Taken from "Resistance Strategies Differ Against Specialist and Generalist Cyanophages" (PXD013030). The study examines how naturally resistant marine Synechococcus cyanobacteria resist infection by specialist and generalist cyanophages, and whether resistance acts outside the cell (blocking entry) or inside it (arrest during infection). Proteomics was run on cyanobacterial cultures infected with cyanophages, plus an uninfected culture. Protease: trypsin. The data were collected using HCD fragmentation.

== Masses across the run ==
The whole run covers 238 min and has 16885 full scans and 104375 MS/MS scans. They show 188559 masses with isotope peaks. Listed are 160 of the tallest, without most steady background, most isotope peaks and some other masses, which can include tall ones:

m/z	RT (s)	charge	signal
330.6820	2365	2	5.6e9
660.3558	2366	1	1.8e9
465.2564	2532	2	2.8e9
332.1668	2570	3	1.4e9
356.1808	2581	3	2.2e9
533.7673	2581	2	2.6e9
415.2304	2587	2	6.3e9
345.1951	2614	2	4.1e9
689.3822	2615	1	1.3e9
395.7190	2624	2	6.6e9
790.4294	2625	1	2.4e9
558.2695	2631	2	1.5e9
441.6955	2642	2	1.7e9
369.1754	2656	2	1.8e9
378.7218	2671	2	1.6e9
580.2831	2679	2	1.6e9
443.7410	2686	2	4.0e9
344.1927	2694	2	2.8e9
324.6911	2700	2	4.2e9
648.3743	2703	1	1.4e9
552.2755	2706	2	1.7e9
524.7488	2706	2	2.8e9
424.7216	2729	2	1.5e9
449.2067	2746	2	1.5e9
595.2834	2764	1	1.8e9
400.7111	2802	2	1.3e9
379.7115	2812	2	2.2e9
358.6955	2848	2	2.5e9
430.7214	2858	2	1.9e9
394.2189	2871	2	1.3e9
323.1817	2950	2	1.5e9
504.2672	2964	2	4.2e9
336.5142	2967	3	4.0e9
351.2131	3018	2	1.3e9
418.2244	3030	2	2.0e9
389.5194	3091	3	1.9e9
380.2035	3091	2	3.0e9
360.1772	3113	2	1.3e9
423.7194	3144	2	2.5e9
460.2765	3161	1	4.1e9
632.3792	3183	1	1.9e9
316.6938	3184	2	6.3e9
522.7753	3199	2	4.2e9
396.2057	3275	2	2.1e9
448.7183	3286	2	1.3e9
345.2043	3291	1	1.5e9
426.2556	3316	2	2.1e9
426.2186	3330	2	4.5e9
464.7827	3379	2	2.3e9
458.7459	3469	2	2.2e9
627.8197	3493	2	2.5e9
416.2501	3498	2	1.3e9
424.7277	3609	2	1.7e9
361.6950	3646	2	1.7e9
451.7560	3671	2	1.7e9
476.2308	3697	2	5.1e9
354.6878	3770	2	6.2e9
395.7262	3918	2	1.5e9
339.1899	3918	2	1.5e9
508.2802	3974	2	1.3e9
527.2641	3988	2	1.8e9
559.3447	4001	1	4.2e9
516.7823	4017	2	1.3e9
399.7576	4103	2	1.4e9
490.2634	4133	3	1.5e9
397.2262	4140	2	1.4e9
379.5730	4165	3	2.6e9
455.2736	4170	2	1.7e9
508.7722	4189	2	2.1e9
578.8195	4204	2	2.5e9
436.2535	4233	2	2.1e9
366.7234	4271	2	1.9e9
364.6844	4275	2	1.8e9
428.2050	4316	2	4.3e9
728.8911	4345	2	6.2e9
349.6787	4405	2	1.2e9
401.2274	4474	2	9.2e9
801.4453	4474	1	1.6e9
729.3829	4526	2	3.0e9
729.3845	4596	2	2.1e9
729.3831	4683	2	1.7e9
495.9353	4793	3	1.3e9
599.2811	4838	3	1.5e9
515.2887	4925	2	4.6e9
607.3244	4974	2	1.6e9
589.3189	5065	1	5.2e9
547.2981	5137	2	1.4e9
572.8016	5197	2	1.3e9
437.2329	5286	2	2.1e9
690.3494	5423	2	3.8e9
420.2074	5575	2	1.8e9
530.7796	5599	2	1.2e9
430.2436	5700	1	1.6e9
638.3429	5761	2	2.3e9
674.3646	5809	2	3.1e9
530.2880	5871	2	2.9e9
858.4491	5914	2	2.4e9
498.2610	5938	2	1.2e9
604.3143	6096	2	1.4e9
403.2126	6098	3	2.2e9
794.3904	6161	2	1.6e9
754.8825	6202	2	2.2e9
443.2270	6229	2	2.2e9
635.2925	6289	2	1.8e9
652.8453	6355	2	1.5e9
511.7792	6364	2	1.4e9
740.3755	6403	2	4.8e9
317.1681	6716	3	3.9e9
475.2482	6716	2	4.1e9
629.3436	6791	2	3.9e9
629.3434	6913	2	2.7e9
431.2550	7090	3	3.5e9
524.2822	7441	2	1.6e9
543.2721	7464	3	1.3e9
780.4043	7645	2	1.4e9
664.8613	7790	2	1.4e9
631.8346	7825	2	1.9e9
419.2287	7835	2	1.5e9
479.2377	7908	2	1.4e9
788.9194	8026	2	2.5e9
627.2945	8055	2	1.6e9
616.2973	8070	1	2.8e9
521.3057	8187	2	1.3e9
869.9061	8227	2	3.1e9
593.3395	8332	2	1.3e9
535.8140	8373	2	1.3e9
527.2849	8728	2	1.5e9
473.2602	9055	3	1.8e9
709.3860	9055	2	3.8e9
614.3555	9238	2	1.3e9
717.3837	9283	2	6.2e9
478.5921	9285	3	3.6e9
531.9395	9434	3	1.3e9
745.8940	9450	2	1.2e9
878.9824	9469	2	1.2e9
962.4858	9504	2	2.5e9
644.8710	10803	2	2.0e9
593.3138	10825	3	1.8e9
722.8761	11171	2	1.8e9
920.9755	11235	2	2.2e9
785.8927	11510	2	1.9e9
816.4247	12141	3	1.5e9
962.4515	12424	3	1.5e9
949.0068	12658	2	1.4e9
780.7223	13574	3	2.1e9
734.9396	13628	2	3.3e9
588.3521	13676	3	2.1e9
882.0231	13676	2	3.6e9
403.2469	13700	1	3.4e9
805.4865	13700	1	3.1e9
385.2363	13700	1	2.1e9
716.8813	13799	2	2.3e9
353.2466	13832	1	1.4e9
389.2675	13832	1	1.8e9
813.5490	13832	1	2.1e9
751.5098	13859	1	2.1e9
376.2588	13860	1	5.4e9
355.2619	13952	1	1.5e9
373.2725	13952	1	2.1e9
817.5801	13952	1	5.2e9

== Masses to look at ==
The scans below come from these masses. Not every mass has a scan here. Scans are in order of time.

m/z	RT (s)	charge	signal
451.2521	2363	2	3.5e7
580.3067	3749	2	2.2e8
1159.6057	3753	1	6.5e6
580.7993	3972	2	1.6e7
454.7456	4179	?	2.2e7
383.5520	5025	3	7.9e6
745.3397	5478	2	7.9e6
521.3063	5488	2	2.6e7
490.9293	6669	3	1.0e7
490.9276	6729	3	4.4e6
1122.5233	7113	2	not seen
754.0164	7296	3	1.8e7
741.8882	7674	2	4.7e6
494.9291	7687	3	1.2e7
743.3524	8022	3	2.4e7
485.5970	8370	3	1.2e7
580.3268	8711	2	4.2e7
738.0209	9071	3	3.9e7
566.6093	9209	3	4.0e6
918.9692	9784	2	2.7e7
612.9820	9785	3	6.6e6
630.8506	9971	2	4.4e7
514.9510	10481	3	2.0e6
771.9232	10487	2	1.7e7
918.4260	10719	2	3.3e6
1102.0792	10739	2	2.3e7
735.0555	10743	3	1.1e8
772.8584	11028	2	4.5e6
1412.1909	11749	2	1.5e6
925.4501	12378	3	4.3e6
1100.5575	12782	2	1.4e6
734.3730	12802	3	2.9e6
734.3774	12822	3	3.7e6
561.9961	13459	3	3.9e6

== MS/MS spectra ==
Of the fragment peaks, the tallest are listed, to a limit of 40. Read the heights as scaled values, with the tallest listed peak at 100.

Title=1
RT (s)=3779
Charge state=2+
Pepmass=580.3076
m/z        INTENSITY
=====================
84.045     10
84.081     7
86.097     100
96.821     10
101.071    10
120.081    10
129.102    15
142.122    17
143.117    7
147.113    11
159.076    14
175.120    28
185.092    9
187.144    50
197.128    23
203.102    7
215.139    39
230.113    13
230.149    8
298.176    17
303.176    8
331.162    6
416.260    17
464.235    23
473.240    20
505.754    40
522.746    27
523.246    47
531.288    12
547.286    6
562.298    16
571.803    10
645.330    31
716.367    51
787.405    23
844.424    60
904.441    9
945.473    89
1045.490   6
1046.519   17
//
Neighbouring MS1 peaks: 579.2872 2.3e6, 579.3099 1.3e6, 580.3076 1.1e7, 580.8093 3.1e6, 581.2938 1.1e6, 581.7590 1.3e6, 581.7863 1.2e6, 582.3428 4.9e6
Potential peptides:
  ITTGAANDLQR (confidence 99%)
Labelled peaks:
  175.120 y1+
  303.176 y2+
  416.260 y3+
  531.288 y4+
  645.330 y5+
  716.367 y6+
  787.405 y7+
  844.424 y8+
  945.473 y9+
  473.240 y9++
  1046.519 y10+
  215.139 b2+
  464.235 y9-H2O++
  197.128 b2-H2O+
  298.176 b3-H2O+
  187.144 a2+
  159.076 internal TG
  185.092 internal TT-H2O
  203.102 internal TT
  230.113 internal TGA
  331.162 internal TTGA
  84.045 immonium Q-NH3
  86.097 immonium L/I
  101.071 immonium Q

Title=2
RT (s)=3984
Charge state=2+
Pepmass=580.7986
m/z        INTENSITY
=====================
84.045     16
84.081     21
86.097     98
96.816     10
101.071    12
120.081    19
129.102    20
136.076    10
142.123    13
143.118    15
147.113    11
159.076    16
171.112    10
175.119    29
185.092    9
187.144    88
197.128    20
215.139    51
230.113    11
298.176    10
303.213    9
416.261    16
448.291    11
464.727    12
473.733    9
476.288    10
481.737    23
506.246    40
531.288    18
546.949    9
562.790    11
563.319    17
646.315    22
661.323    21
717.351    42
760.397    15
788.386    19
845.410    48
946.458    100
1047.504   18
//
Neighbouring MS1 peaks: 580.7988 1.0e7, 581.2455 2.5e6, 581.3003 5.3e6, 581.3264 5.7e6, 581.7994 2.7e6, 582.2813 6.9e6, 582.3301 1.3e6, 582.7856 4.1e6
Relative to scan 1, the neutral mass is about 0.98 Da heavier. Shared peaks include that scan's b2+, y1+, y3+ and y4+. Moved by the same mass: scan 1's y5+ to 646.315, y6+ to 717.351, y7+ to 788.386, y8+ to 845.410, y9+ to 946.458.
Potential peptides:
  ITTGAAN(deam)DLQR (confidence 99%)
Labelled peaks:
  175.119 y1+
  416.261 y3+
  531.288 y4+
  646.315 y5+
  717.351 y6+
  788.386 y7+
  845.410 y8+
  946.458 y9+
  473.733 y9++
  1047.504 y10+
  215.139 b2+
  464.727 y9-H2O++
  197.128 b2-H2O+
  298.176 b3-H2O+
  187.144 a2+
  159.076 internal TG
  230.113 internal TGA
  84.045 immonium Q-NH3
  86.097 immonium L/I
  101.071 immonium Q

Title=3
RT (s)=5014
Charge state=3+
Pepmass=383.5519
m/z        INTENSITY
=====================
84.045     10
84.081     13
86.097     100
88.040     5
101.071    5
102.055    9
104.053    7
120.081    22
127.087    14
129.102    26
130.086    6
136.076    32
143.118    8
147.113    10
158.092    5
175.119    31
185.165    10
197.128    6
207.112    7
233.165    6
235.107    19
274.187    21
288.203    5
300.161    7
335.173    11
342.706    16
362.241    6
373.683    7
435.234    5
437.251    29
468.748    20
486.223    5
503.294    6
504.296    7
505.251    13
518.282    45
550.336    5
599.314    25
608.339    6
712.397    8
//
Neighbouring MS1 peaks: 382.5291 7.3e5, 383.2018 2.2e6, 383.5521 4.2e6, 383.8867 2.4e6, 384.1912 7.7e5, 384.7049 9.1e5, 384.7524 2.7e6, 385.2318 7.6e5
Potential peptides:
  LVRDDLYVR (confidence 99%)
Labelled peaks:
  175.119 y1+
  274.187 y2+
  437.251 y3+
  550.336 y4+
  468.748 y7++
  518.282 y8++
  599.314 b5+
  300.161 b5++
  712.397 b6+
  158.092 y1-NH3+
  185.165 a2+
  86.097 immonium L/I
  88.040 immonium D
  136.076 immonium Y

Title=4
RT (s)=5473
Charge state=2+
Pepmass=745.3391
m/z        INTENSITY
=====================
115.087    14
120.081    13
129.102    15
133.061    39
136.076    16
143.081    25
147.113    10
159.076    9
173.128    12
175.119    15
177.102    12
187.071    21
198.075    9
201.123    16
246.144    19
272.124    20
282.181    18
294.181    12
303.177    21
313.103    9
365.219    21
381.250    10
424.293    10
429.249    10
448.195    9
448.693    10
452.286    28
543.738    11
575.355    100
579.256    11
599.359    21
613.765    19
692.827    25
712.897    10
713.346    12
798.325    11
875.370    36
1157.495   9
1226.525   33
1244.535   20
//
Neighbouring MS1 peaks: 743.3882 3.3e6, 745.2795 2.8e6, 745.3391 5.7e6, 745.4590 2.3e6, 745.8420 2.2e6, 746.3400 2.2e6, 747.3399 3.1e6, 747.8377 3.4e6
Potential peptides:
  AAEYMTHAPNASIN (confidence 99%)
Labelled peaks:
  133.061 y1+
  246.144 y2+
  143.081 b2+
  272.124 b3+
  875.370 b8+
  543.738 b10++
  1157.495 b11+
  579.256 b11++
  1244.535 b12+
  1226.525 b12-H2O+
  613.765 b12-H2O++
  115.087 a2+
  136.076 immonium Y

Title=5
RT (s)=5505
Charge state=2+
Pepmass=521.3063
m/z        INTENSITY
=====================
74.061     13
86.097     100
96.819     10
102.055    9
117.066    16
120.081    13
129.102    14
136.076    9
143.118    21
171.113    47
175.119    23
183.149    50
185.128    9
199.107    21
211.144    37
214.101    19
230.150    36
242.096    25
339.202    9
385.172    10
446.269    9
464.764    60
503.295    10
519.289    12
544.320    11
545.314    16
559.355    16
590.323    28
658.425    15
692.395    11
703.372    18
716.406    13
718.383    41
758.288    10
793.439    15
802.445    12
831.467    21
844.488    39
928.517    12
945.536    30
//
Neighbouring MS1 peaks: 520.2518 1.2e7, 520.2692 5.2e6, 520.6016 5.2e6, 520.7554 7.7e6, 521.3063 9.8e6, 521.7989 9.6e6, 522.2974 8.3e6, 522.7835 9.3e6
Potential peptides:
  IPIQASIGSR (confidence 99%)
Labelled peaks:
  175.119 y1+
  519.289 y5+
  590.323 y6+
  718.383 y7+
  831.467 y8+
  928.517 y9+
  464.764 y9++
  211.144 b2+
  183.149 a2+
  143.118 internal IG-CO
  171.113 internal IG
  339.202 internal PIQ
  86.097 immonium L/I

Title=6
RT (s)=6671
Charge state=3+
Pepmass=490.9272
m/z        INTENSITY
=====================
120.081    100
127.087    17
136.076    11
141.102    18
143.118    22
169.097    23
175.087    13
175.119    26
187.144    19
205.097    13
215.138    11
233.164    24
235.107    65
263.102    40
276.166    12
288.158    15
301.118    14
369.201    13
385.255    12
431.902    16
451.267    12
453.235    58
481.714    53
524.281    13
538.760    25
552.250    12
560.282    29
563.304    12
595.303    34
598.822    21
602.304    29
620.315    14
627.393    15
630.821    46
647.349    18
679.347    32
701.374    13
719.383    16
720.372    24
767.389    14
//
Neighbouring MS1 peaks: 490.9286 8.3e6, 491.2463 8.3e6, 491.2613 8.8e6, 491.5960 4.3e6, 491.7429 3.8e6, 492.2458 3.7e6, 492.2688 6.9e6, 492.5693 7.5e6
Potential peptides:
  IPALASVEDM(ox)RPR (confidence 99%)
Labelled peaks:
  175.119 y1+
  288.158 y4++
  538.760 y9++
  595.303 y10++
  630.821 y11++
  679.347 y12++
  453.235 y12+++
  563.304 y10-CH4SO++
  598.822 y11-CH4SO++
  647.349 y12-CH4SO++

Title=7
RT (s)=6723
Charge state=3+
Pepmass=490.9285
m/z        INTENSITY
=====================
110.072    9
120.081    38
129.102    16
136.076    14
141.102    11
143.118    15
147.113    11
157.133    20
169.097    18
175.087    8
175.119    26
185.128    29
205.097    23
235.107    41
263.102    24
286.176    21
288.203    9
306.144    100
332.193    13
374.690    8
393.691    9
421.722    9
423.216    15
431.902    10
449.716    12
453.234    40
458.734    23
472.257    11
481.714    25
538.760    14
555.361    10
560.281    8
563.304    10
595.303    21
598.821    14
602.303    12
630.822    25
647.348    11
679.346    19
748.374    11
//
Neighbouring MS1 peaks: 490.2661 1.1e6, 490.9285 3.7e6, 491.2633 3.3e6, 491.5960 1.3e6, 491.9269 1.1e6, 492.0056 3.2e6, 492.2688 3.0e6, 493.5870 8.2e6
Same precursor as scan 6. Shared peaks include scan 6's y1+, y9++, y10++, y11++, y12++ and y12+++.
Potential peptides:
  IPALASVEDM(ox)RPR (confidence 90%)
Labelled peaks:
  175.119 y1+
  538.760 y9++
  595.303 y10++
  630.822 y11++
  679.346 y12++
  453.234 y12+++
  563.304 y10-CH4SO++
  598.821 y11-CH4SO++
  647.348 y12-CH4SO++

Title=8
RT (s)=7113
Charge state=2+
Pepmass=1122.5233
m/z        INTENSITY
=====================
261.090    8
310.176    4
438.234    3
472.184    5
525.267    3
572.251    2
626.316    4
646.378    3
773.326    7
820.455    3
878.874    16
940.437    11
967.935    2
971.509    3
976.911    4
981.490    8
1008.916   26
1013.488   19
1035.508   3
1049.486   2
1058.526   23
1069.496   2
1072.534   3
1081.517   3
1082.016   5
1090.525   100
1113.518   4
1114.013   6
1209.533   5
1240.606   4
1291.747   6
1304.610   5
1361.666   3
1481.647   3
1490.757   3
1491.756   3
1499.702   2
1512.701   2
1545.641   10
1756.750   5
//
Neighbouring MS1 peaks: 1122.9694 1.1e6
Potential peptides:
  AM(ox)PGM(ox)LVFRPGDANETSGAYK (confidence 90%)
Labelled peaks:
  310.176 y2+
  438.234 y4+
  525.267 y5+
  626.316 y6+
  940.437 y9+
  1209.533 y12+
  1512.701 y14+
  1013.488 y19++
  1035.508 b9+
  1304.610 b12+
  967.935 b19++
  981.490 y19-CH4SO++
  971.509 b9-CH4SO+
  1240.606 b12-CH4SO+
  1090.525 p-CH4SO++
  1113.518 p-H2O++
  1114.013 p-NH3++

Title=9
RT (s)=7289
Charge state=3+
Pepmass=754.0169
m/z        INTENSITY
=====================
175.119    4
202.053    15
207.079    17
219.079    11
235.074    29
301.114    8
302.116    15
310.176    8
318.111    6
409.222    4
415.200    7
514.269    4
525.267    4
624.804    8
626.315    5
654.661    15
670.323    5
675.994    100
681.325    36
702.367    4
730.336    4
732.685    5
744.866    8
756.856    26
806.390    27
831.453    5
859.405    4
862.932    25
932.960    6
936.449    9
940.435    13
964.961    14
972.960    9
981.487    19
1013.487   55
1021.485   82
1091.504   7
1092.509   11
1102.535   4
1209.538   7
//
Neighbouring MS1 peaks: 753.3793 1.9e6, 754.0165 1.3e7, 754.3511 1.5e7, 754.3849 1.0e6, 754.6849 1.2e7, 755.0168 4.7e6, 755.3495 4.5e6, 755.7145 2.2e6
Compared with scan 8, this peptide measures about 16.00 Da heavier. Shared peaks include that scan's y2+, y5+, y6+, y9+, y12+ and y19++.
Potential peptides:
  AM(diox)PGM(ox)LVFRPGDANETSGAYK (confidence 85%)
Labelled peaks:
  310.176 y2+
  525.267 y5+
  626.315 y6+
  940.435 y9+
  1209.538 y12+
  756.856 y14++
  806.390 y15++
  862.932 y16++
  936.449 y17++
  964.961 y18++
  1013.487 y19++
  675.994 y19+++
  730.336 y20+++
  235.074 b2+
  932.960 y18-CH4SO++
  981.487 y19-CH4SO++
  207.079 a2+
  732.685 p-CH4SO+++
  301.114 internal DAN
  302.116 internal PGM(ox)
  318.111 internal M(diox)PG
  415.200 internal PGM(ox)L
  514.269 internal PGM(ox)LV

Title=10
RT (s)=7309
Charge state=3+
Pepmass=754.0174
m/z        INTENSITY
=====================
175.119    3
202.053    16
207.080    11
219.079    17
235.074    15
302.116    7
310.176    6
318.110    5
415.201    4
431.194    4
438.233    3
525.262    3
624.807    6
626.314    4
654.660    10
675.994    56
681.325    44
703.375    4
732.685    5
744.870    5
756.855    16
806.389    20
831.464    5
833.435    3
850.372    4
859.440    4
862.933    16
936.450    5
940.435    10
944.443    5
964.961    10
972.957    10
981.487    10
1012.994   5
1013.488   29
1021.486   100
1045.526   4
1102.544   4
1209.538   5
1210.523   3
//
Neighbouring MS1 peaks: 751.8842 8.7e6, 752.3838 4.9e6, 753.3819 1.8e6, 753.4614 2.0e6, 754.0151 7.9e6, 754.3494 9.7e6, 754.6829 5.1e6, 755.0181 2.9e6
The same precursor as scan 9 and at about the same time. Recurring here: that scan's y12+, y14++, y15++, y16++, y17++, y18++, y19++ and y19+++.
Potential peptides:
  AM(diox)PGM(ox)LVFRPGDANETSGAYK (confidence 85%)
Labelled peaks:
  310.176 y2+
  438.233 y4+
  525.262 y5+
  626.314 y6+
  940.435 y9+
  1209.538 y12+
  756.855 y14++
  806.389 y15++
  862.933 y16++
  936.450 y17++
  964.961 y18++
  1013.488 y19++
  675.994 y19+++
  235.074 b2+
  981.487 y19-CH4SO++
  207.080 a2+
  732.685 p-CH4SO+++
  302.116 internal PGM(ox)
  318.110 internal M(diox)PG
  415.201 internal PGM(ox)L

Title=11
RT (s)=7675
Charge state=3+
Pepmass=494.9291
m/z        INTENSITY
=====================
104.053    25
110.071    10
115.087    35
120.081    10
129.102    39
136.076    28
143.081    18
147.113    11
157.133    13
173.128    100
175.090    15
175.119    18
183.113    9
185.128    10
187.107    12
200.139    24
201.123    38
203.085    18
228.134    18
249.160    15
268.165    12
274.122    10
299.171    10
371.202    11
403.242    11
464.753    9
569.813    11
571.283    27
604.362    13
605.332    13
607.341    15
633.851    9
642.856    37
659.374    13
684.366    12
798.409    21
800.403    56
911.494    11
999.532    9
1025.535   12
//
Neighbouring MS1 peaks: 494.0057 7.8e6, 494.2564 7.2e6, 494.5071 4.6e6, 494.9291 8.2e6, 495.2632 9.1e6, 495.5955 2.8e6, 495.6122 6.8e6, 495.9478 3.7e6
Potential peptides:
  AAMALNLNIAEHSK (confidence 99%)
Labelled peaks:
  147.113 y1+
  371.202 y3+
  571.283 y5+
  684.366 y6+
  798.409 y7+
  911.494 y8+
  1025.535 y9+
  569.813 y10++
  605.332 y11++
  143.081 b2+
  274.122 b3+
  129.102 y1-H2O+
  115.087 a2+
  299.171 internal ALN
  104.053 immonium M
  110.071 immonium H

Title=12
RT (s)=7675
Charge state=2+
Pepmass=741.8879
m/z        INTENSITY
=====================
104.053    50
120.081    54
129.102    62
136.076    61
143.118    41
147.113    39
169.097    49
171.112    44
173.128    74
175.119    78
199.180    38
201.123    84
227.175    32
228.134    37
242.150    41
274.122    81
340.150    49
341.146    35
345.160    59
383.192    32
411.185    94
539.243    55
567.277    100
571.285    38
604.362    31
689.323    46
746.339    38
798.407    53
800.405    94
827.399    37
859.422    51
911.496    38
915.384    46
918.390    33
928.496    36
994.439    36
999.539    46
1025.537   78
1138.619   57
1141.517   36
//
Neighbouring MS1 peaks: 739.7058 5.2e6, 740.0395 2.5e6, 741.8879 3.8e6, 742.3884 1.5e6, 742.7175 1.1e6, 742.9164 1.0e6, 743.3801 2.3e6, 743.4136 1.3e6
The same neutral mass as scan 11, in a different charge state and at about the same time. Shared peaks include that scan's b3+, y1+, y5+, y7+, y8+ and y9+.
Potential peptides:
  AAMALNLNIAEHSK (confidence 99%)
Labelled peaks:
  147.113 y1+
  571.285 y5+
  798.407 y7+
  911.496 y8+
  1025.537 y9+
  1138.619 y10+
  274.122 b3+
  345.160 b4+
  129.102 y1-H2O+
  104.053 immonium M

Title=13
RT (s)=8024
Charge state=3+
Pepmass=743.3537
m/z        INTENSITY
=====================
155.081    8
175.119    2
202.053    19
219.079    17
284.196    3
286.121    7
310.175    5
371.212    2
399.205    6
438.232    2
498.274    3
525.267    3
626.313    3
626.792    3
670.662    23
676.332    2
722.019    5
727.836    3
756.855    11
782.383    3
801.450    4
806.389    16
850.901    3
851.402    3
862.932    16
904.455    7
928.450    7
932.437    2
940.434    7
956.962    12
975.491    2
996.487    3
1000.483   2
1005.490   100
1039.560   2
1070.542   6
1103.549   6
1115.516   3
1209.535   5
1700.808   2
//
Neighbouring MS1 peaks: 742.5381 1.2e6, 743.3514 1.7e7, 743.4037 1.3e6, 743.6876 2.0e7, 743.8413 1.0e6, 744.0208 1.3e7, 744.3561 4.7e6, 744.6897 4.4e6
Relative to scan 8, the neutral mass is about 15.99 Da lighter. Shared peaks include that scan's y2+, y4+, y5+, y6+, y9+ and y12+. Shifted by that mass, divided by the ion's charge: scan 8's y19++ to 1005.490.
Potential peptides:
  AM(ox)PGMLVFRPGDANETSGAYK (confidence 99%)
Labelled peaks:
  310.175 y2+
  438.232 y4+
  525.267 y5+
  626.313 y6+
  940.434 y9+
  1209.535 y12+
  756.855 y14++
  806.389 y15++
  862.932 y16++
  928.450 y17++
  956.962 y18++
  1005.490 y19++
  670.662 y19+++
  219.079 b2+
  996.487 y19-H2O++
  155.081 b2-CH4SO+
  722.019 p-CH4SO+++
  286.121 internal PGM
  399.205 internal PGML
  498.274 internal PGMLV

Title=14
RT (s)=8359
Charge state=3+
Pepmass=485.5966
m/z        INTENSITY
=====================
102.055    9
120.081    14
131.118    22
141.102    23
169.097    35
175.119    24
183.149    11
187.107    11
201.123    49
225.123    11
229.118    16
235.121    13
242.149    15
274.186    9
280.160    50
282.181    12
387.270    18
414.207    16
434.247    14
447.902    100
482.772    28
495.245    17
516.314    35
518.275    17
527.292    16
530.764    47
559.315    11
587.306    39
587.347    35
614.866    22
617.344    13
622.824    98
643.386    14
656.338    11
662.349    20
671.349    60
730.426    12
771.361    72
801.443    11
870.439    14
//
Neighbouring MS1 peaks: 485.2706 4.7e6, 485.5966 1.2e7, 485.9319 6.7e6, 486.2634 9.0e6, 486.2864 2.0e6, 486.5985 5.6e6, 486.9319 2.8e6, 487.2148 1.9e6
Compared with scan 6, this peptide measures about 15.99 Da lighter. Shared peaks include scan 6's y1+. Moved by the same mass, divided by the ion's charge: that scan's y4++ to 280.160, y9++ to 530.764, y10++ to 587.306, y11++ to 622.824, y12++ to 671.349.
Potential peptides:
  IPALASVEDMRPR (confidence 99%)
Labelled peaks:
  175.119 y1+
  559.315 y4+
  280.160 y4++
  495.245 y8++
  530.764 y9++
  587.306 y10++
  622.824 y11++
  671.349 y12++
  447.902 y12+++
  282.181 b3+
  662.349 y12-H2O++
  183.149 a2+
  102.055 immonium E

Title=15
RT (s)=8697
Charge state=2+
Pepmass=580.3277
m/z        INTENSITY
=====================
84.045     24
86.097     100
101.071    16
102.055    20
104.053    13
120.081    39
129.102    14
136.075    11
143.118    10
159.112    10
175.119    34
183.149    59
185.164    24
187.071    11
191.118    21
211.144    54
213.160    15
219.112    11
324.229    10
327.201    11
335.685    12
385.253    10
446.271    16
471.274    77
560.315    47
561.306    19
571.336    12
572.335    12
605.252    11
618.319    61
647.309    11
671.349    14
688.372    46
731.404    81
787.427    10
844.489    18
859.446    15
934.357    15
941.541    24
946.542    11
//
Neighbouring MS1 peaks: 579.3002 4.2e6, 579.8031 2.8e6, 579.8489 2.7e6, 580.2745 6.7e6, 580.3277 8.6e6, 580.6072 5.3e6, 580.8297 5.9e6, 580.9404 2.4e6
Potential peptides:
  FAPLIGDSLAR (confidence 99%)
Labelled peaks:
  175.119 y1+
  446.271 y4+
  618.319 y6+
  731.404 y7+
  844.489 y8+
  941.541 y9+
  471.274 y9++
  219.112 b2+
  191.118 a2+
  183.149 internal PL-CO
  211.144 internal PL
  324.229 internal PLI
  86.097 immonium L/I
  120.081 immonium F

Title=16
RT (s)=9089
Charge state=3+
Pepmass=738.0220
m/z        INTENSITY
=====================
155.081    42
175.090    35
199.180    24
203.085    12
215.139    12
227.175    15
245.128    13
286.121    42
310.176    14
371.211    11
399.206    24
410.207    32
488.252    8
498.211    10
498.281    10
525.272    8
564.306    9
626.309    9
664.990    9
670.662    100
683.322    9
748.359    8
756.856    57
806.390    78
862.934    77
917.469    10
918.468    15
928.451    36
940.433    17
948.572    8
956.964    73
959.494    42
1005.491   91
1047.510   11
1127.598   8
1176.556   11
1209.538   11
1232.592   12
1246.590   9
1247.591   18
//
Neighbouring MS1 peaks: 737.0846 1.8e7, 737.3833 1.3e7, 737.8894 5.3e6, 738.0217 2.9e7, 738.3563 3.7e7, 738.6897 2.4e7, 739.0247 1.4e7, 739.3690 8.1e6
Relative to scan 13, this peptide measures about 16.00 Da lighter. Shared peaks include scan 13's y12+, y14++, y15++, y16++, y17++, y18++, y19++ and y19+++. Shifted by that mass: scan 13's b2+ to 203.085.
Potential peptides:
  AMPGMLVFRPGDANETSGAYK (confidence 99%)
Labelled peaks:
  310.176 y2+
  525.272 y5+
  626.309 y6+
  940.433 y9+
  1209.538 y12+
  683.322 y13++
  756.856 y14++
  806.390 y15++
  862.934 y16++
  928.451 y17++
  956.964 y18++
  1005.491 y19++
  670.662 y19+++
  203.085 b2+
  175.090 a2+
  155.081 internal PG
  286.121 internal MPG
  399.206 internal PGML

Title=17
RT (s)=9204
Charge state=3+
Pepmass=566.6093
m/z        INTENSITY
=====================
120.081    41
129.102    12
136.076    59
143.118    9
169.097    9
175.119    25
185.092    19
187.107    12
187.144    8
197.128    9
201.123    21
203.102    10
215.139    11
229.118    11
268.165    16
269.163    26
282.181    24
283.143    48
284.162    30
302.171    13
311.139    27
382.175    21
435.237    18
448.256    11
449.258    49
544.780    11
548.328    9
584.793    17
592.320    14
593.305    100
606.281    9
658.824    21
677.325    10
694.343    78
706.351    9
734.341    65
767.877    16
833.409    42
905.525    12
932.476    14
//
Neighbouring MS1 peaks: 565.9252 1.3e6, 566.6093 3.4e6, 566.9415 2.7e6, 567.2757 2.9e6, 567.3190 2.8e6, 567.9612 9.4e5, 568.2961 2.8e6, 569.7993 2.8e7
Potential peptides:
  YFAMPPMSLEEARR (confidence 90%)
Labelled peaks:
  175.119 y1+
  544.780 y9++
  593.305 y10++
  658.824 y11++
  694.343 y12++
  767.877 y13++
  311.139 b2+
  382.175 b3+
  584.793 y10-NH3++
  283.143 a2+
  201.123 internal SL
  120.081 immonium F
  136.076 immonium Y

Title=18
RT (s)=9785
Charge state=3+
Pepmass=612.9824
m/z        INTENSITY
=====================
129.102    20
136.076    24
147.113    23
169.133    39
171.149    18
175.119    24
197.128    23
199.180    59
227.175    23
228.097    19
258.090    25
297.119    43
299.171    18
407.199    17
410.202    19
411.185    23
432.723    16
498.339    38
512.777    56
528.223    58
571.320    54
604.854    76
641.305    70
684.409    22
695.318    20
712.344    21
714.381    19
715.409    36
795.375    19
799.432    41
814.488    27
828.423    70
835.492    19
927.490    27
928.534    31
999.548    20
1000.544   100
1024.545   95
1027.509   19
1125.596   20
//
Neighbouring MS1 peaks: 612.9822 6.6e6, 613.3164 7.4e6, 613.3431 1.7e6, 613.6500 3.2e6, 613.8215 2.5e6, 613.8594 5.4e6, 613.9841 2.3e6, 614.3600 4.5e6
Potential peptides:
  PC(cam)VGNLATPVNSGYFIK (confidence 99%)
Labelled peaks:
  147.113 y1+
  714.381 y6+
  828.423 y7+
  927.490 y8+
  1024.545 y9+
  512.777 y9++
  1125.596 y10+
  258.090 b2+
  528.223 b5+
  641.305 b6+
  712.344 b7+
  129.102 y1-H2O+
  695.318 b7-NH3+
  795.375 b8-H2O+
  299.171 internal NLA
  136.076 immonium Y

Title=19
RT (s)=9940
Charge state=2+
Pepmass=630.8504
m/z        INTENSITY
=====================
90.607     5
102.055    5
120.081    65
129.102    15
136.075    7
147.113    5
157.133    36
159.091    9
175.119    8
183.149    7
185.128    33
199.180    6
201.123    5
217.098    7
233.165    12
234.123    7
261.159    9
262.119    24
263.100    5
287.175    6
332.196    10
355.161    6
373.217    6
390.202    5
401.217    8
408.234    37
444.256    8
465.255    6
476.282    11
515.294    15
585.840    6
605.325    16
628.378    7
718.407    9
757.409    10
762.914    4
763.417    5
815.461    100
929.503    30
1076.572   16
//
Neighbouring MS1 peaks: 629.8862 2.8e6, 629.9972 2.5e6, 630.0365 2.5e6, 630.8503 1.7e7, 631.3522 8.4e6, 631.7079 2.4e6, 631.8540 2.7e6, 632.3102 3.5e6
Potential peptides:
  ALFNPIETISR (confidence 99%)
Labelled peaks:
  175.119 y1+
  476.282 y4+
  605.325 y5+
  718.407 y6+
  815.461 y7+
  408.234 y7++
  929.503 y8+
  465.255 y8++
  1076.572 y9+
  185.128 b2+
  332.196 b3+
  157.133 a2+
  201.123 internal IS
  233.165 internal LF-CO
  234.123 internal FN-CO
  261.159 internal LF
  262.119 internal FN
  102.055 immonium E
  120.081 immonium F

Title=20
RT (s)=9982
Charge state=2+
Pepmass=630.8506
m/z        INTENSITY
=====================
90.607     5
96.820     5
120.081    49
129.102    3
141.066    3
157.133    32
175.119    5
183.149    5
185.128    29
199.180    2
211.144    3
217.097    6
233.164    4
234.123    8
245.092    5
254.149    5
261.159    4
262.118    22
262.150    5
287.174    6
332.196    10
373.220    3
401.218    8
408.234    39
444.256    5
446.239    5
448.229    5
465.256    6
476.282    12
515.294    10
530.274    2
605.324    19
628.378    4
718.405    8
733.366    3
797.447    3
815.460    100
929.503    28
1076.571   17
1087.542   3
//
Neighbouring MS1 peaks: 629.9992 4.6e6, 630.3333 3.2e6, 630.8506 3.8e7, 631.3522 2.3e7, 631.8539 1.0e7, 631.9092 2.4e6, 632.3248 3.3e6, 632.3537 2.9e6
Same precursor as scan 19. Recurring here: that scan's y4+, y5+, y6+, y7+, y7++, y8+, y8++ and y9+.
Potential peptides:
  ALFNPIETISR (confidence 99%)
Labelled peaks:
  175.119 y1+
  262.150 y2+
  476.282 y4+
  605.324 y5+
  718.405 y6+
  815.460 y7+
  408.234 y7++
  929.503 y8+
  465.256 y8++
  1076.571 y9+
  185.128 b2+
  332.196 b3+
  446.239 b4+
  797.447 y7-H2O+
  530.274 y9-NH3++
  157.133 a2+
  183.149 internal PI-CO
  211.144 internal PI
  233.164 internal LF-CO
  234.123 internal FN-CO
  261.159 internal LF
  262.118 internal FN
  120.081 immonium F

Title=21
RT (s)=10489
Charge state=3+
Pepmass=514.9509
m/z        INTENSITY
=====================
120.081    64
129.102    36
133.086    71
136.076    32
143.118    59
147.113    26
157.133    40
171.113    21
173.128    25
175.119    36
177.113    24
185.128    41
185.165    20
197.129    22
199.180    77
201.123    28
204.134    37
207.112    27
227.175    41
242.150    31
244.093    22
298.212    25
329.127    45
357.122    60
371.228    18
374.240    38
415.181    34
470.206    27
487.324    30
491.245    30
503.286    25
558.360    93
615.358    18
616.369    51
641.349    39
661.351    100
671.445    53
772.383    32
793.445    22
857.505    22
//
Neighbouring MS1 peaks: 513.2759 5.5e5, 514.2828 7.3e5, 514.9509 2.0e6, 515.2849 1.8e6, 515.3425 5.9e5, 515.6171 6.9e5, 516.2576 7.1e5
Potential peptides:
  LIALDDLQGLDQTK (confidence 90%)
Labelled peaks:
  147.113 y1+
  491.245 y4+
  661.351 y6+
  227.175 b2+
  298.212 b3+
  641.349 b6+
  129.102 y1-H2O+
  772.383 y7-NH3+
  199.180 a2+
  415.181 internal ALDD

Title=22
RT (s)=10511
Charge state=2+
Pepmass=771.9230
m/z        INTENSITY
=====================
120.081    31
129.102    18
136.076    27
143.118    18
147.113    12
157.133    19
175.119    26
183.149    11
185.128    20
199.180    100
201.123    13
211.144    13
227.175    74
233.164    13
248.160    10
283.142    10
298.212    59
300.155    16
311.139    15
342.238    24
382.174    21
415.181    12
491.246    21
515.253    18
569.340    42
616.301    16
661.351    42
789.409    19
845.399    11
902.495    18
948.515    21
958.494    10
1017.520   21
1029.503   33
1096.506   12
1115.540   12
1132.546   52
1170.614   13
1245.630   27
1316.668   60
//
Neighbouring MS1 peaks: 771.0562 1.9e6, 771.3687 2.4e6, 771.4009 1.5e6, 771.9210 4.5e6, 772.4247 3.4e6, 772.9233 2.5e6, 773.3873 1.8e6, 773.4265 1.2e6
The same neutral mass as scan 21, at another charge and at about the same time. The peaks in common include scan 21's b2+, b3+, y1+, y4+ and y6+.
Potential peptides:
  LIALDDLQGLDQTK (confidence 99%)
Labelled peaks:
  147.113 y1+
  248.160 y2+
  491.246 y4+
  661.351 y6+
  789.409 y7+
  902.495 y8+
  1017.520 y9+
  1132.546 y10+
  1245.630 y11+
  1316.668 y12+
  227.175 b2+
  298.212 b3+
  129.102 y1-H2O+
  199.180 a2+
  157.133 internal IA-CO
  185.128 internal IA
  300.155 internal ALD
  415.181 internal ALDD

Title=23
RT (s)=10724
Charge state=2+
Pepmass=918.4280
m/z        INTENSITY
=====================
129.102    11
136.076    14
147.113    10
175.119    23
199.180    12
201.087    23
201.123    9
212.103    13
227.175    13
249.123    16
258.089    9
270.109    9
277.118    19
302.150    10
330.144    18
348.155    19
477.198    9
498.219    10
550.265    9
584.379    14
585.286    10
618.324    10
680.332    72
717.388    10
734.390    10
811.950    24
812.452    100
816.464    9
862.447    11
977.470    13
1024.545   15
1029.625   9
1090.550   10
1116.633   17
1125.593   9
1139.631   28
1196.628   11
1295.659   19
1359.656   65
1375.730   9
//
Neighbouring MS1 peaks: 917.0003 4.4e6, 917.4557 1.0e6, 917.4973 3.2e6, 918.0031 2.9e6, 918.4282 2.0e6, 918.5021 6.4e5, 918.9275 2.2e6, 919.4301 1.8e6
Potential peptides:
  EFAEPGDLDQALEM(ox)VR (confidence 99%)
Labelled peaks:
  175.119 y1+
  550.265 y4+
  734.390 y6+
  862.447 y7+
  977.470 y8+
  1090.550 y9+
  1359.656 y12+
  680.332 y12++
  277.118 b2+
  348.155 b3+
  477.198 b4+
  1295.659 y12-CH4SO+
  330.144 b3-H2O+
  249.123 a2+
  201.087 internal AE
  270.109 internal PGD
  498.219 internal PGDLD

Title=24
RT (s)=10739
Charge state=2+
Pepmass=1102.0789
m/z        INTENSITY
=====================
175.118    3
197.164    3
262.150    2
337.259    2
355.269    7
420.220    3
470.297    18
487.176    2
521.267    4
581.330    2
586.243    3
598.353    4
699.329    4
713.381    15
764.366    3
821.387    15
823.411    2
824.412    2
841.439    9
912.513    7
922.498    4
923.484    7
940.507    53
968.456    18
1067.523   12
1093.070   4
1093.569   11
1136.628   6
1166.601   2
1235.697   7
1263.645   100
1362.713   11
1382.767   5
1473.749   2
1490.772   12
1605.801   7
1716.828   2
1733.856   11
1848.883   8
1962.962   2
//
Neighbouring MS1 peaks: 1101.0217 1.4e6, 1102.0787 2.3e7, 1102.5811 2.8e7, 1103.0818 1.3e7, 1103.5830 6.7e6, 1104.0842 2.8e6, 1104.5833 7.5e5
Potential peptides:
  KLIDQDQVPVVFGGWTSASR (confidence 99%)
Labelled peaks:
  175.118 y1+
  262.150 y2+
  420.220 y4+
  521.267 y5+
  764.366 y7+
  821.387 y8+
  968.456 y9+
  1067.523 y10+
  1166.601 y11+
  1263.645 y12+
  1362.713 y13+
  1490.772 y14+
  1605.801 y15+
  1733.856 y16+
  1848.883 y17+
  355.269 b3+
  470.297 b4+
  598.353 b5+
  713.381 b6+
  841.439 b7+
  940.507 b8+
  1136.628 b10+
  1235.697 b11+
  1382.767 b12+
  1473.749 y14-NH3+
  1716.828 y16-NH3+
  337.259 b3-H2O+
  581.330 b5-NH3+
  824.412 b7-NH3+
  922.498 b8-H2O+
  923.484 b8-NH3+
  912.513 a8+
  1093.070 p-H2O++
  1093.569 p-NH3++
  487.176 internal DQDQ

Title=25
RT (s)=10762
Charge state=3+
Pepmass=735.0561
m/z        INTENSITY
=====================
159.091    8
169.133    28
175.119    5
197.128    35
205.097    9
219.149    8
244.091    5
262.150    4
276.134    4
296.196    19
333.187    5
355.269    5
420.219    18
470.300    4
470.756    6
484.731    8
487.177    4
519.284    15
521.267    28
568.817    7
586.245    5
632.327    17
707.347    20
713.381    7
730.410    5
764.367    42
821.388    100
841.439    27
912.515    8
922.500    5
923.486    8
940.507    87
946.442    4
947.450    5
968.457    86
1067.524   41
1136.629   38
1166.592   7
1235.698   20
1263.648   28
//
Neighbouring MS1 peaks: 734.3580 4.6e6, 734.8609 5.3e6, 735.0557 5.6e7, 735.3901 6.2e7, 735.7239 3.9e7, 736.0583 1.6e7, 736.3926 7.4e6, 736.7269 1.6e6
Same neutral mass as scan 24, at another charge and at about the same time. The peaks in common include that scan's y4+, y5+, y7+, y8+, y9+, y10+, y11+ and y12+.
Potential peptides:
  KLIDQDQVPVVFGGWTSASR (confidence 99%)
Labelled peaks:
  175.119 y1+
  262.150 y2+
  333.187 y3+
  420.219 y4+
  521.267 y5+
  707.347 y6+
  764.367 y7+
  821.388 y8+
  968.457 y9+
  484.731 y9++
  1067.524 y10+
  1166.592 y11+
  1263.648 y12+
  632.327 y12++
  355.269 b3+
  470.300 b4+
  713.381 b6+
  841.439 b7+
  940.507 b8+
  470.756 b8++
  519.284 b9++
  1136.629 b10+
  568.817 b10++
  1235.698 b11+
  169.133 b3-H2O++
  922.500 b8-H2O+
  923.486 b8-NH3+
  912.515 a8+
  197.128 internal VP
  205.097 internal FG
  244.091 internal DQ
  296.196 internal VPV
  487.177 internal DQDQ
  159.091 immonium W

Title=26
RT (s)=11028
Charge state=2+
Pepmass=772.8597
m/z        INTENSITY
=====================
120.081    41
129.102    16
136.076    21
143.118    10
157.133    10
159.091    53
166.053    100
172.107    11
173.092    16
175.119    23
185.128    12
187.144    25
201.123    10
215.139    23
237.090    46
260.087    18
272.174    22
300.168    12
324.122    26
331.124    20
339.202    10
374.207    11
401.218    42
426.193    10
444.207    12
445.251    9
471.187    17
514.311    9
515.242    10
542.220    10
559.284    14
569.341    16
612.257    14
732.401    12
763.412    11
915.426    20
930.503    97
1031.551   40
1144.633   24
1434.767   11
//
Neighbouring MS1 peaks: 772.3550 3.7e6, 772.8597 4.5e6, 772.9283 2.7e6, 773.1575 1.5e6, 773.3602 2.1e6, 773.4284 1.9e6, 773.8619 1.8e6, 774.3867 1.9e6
Potential peptides: unknown

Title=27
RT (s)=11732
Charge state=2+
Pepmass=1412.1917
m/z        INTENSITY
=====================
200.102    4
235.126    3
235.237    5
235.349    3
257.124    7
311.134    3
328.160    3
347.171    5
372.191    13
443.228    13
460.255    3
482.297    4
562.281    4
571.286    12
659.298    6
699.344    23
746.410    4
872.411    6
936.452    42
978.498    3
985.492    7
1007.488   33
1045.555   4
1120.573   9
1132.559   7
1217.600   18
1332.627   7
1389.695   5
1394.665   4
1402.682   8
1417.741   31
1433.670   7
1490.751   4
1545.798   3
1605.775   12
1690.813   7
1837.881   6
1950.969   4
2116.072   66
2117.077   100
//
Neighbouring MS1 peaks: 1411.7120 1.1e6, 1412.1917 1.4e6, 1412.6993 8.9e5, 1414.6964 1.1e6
Potential peptides:
  KQTGEDNVLFGTVTN(deam)GDVAEAIQDATK selected as M+1 (confidence 90%)
Labelled peaks:
  562.281 y5+
  746.410 y7+
  1045.555 y10+
  1217.600 y12+
  1332.627 y13+
  1433.670 y14+
  1690.813 y17+
  1837.881 y18+
  1950.969 y19+
  659.298 b6+
  872.411 b8+
  985.492 b9+
  1132.559 b10+
  1389.695 b13+
  1490.751 b14+
  1605.775 b15+
  1402.682 p-H2O++

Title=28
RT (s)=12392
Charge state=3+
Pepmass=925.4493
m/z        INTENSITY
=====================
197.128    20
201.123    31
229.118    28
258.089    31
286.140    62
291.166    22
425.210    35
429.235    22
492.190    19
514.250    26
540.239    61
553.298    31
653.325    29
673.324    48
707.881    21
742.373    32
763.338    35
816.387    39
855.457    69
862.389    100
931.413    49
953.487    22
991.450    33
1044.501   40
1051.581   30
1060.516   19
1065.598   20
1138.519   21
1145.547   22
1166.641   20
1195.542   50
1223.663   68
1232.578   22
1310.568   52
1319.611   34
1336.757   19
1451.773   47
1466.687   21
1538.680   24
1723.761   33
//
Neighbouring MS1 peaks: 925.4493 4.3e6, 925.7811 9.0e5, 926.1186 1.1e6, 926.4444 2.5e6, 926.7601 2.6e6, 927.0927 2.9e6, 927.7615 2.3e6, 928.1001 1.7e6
Potential peptides:
  VVAGAAESGIPVPC(cam)FSSTLDYIN(deam)SYR (confidence 98%)
Labelled peaks:
  425.210 y3+
  540.239 y4+
  653.325 y5+
  816.387 y6+
  931.413 y7+
  1044.501 y8+
  1145.547 y9+
  1232.578 y10+
  1319.611 y11+
  1466.687 y12+
  1723.761 y14+
  862.389 y14++
  742.373 b9+
  855.457 b10+
  1051.581 b12+
  197.128 internal PV
  201.123 internal LD-CO
  229.118 internal LD
  258.089 internal PC(cam)
  492.190 internal PC(cam)FS

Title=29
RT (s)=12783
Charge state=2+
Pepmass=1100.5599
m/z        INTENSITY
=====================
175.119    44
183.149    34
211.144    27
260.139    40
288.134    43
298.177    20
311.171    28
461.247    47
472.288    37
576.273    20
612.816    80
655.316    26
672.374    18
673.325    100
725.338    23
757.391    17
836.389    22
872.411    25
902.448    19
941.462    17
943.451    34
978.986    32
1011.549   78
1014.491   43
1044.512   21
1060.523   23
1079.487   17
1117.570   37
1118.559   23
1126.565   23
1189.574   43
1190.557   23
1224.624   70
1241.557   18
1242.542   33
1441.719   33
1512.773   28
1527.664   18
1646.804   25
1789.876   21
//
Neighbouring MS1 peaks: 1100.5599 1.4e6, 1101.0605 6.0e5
Potential peptides:
  LPSISNFSDLDPLEAEPSLR (confidence 90%)
Labelled peaks:
  175.119 y1+
  472.288 y4+
  672.374 y6+
  1011.549 y9+
  1126.565 y10+
  1441.719 y13+
  1789.876 y16+
  211.144 b2+
  298.177 b3+
  1189.574 b11+
  943.451 b9-H2O+
  183.149 a2+

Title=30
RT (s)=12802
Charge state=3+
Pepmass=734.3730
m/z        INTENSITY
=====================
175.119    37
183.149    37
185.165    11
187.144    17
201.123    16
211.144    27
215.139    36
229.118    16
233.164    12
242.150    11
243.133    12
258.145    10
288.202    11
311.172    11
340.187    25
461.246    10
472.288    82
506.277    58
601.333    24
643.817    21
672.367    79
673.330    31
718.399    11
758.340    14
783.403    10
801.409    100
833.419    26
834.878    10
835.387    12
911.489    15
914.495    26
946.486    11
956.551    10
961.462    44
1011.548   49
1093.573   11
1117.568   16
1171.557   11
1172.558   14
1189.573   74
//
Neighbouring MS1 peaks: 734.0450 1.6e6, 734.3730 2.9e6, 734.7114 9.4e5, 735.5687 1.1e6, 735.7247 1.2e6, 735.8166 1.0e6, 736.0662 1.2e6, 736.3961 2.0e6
Potential peptides:
  LPSISNFSDLDPLEAEPSLR selected as M+1 (confidence 98%)
Labelled peaks:
  175.119 y1+
  288.202 y2+
  472.288 y4+
  601.333 y5+
  672.367 y6+
  801.409 y7+
  914.495 y8+
  1011.548 y9+
  506.277 y9++
  211.144 b2+
  961.462 b9+
  1189.573 b11+
  783.403 y7-H2O+
  1171.557 b11-H2O+
  183.149 a2+
  201.123 internal SI
  215.139 internal LE-CO
  229.118 internal DL
  243.133 internal LE
  340.187 internal PLE
  1172.558 b11-H2O+ isotope

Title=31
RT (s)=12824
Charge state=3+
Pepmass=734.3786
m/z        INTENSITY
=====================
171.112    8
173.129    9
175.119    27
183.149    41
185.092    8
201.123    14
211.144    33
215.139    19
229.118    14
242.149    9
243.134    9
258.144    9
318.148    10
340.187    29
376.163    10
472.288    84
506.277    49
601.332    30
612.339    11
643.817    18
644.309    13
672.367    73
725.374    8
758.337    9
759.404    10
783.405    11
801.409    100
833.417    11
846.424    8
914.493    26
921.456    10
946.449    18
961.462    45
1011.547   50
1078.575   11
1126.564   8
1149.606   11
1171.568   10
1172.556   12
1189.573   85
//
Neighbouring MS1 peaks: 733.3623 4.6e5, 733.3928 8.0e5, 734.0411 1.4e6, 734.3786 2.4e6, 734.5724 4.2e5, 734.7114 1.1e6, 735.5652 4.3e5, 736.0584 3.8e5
Potential peptides:
  LPSISNFSDLDPLEAEPSLR selected as M+1 (confidence 99%)
Labelled peaks:
  175.119 y1+
  472.288 y4+
  601.332 y5+
  672.367 y6+
  801.409 y7+
  914.493 y8+
  1011.547 y9+
  506.277 y9++
  1126.564 y10+
  211.144 b2+
  612.339 b6+
  759.404 b7+
  961.462 b9+
  1189.573 b11+
  783.405 y7-H2O+
  1171.568 b11-H2O+
  1172.556 b11-NH3+
  183.149 a2+
  173.129 internal SI-CO
  185.092 internal PS
  201.123 internal SI
  215.139 internal LE-CO
  229.118 internal DL
  243.134 internal LE
  340.187 internal PLE

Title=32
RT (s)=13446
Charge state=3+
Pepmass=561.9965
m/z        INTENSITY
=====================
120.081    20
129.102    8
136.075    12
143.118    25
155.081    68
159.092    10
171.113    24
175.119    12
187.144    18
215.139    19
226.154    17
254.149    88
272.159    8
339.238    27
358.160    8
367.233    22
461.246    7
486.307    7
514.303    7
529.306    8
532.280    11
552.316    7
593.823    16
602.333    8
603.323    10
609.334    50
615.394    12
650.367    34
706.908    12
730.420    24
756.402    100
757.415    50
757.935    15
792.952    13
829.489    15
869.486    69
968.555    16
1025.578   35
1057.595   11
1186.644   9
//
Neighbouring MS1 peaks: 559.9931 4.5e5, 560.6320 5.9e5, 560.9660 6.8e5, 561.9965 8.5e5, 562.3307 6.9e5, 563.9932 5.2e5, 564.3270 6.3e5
Potential peptides:
  VATLLEDLVDAQLRK (confidence 90%)
Labelled peaks:
  615.394 y5+
  730.420 y6+
  829.489 y7+
  1057.595 y9+
  529.306 y9++
  1186.644 y10+
  593.823 y10++
  650.367 y11++
  706.908 y12++
  792.952 y14++
  171.113 b2+
  272.159 b3+
  129.102 y1-H2O+
  254.149 b3-H2O+
  367.233 b4-H2O+
  143.118 a2+
  358.160 internal LED

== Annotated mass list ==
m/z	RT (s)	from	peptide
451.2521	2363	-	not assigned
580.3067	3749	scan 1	ITTGAANDLQR
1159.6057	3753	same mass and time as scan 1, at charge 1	ITTGAANDLQR
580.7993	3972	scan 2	ITTGAAN(deam)DLQR
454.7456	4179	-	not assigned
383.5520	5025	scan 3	LVRDDLYVR
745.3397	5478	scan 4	AAEYMTHAPNASIN
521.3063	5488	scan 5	IPIQASIGSR
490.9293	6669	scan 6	IPALASVEDM(ox)RPR
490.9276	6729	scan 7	IPALASVEDM(ox)RPR
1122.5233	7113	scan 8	AM(ox)PGM(ox)LVFRPGDANETSGAYK
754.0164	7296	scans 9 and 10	AM(diox)PGM(ox)LVFRPGDANETSGAYK
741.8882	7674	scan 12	AAMALNLNIAEHSK
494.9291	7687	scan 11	AAMALNLNIAEHSK
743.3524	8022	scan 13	AM(ox)PGMLVFRPGDANETSGAYK
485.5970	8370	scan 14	IPALASVEDMRPR
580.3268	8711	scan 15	FAPLIGDSLAR
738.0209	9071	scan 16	AMPGMLVFRPGDANETSGAYK
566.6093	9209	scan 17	YFAMPPMSLEEARR
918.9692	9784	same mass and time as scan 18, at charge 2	PC(cam)VGNLATPVNSGYFIK
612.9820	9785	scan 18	PC(cam)VGNLATPVNSGYFIK
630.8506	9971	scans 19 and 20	ALFNPIETISR
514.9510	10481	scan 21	LIALDDLQGLDQTK
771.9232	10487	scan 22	LIALDDLQGLDQTK
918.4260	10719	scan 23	EFAEPGDLDQALEM(ox)VR
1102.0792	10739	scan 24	KLIDQDQVPVVFGGWTSASR
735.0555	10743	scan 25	KLIDQDQVPVVFGGWTSASR
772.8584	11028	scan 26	not assigned
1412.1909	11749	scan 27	KQTGEDNVLFGTVTN(deam)GDVAEAIQDATK selected as M+1
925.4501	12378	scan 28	VVAGAAESGIPVPC(cam)FSSTLDYIN(deam)SYR
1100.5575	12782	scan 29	LPSISNFSDLDPLEAEPSLR
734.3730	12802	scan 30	LPSISNFSDLDPLEAEPSLR selected as M+1
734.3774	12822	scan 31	LPSISNFSDLDPLEAEPSLR selected as M+1
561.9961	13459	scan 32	VATLLEDLVDAQLRK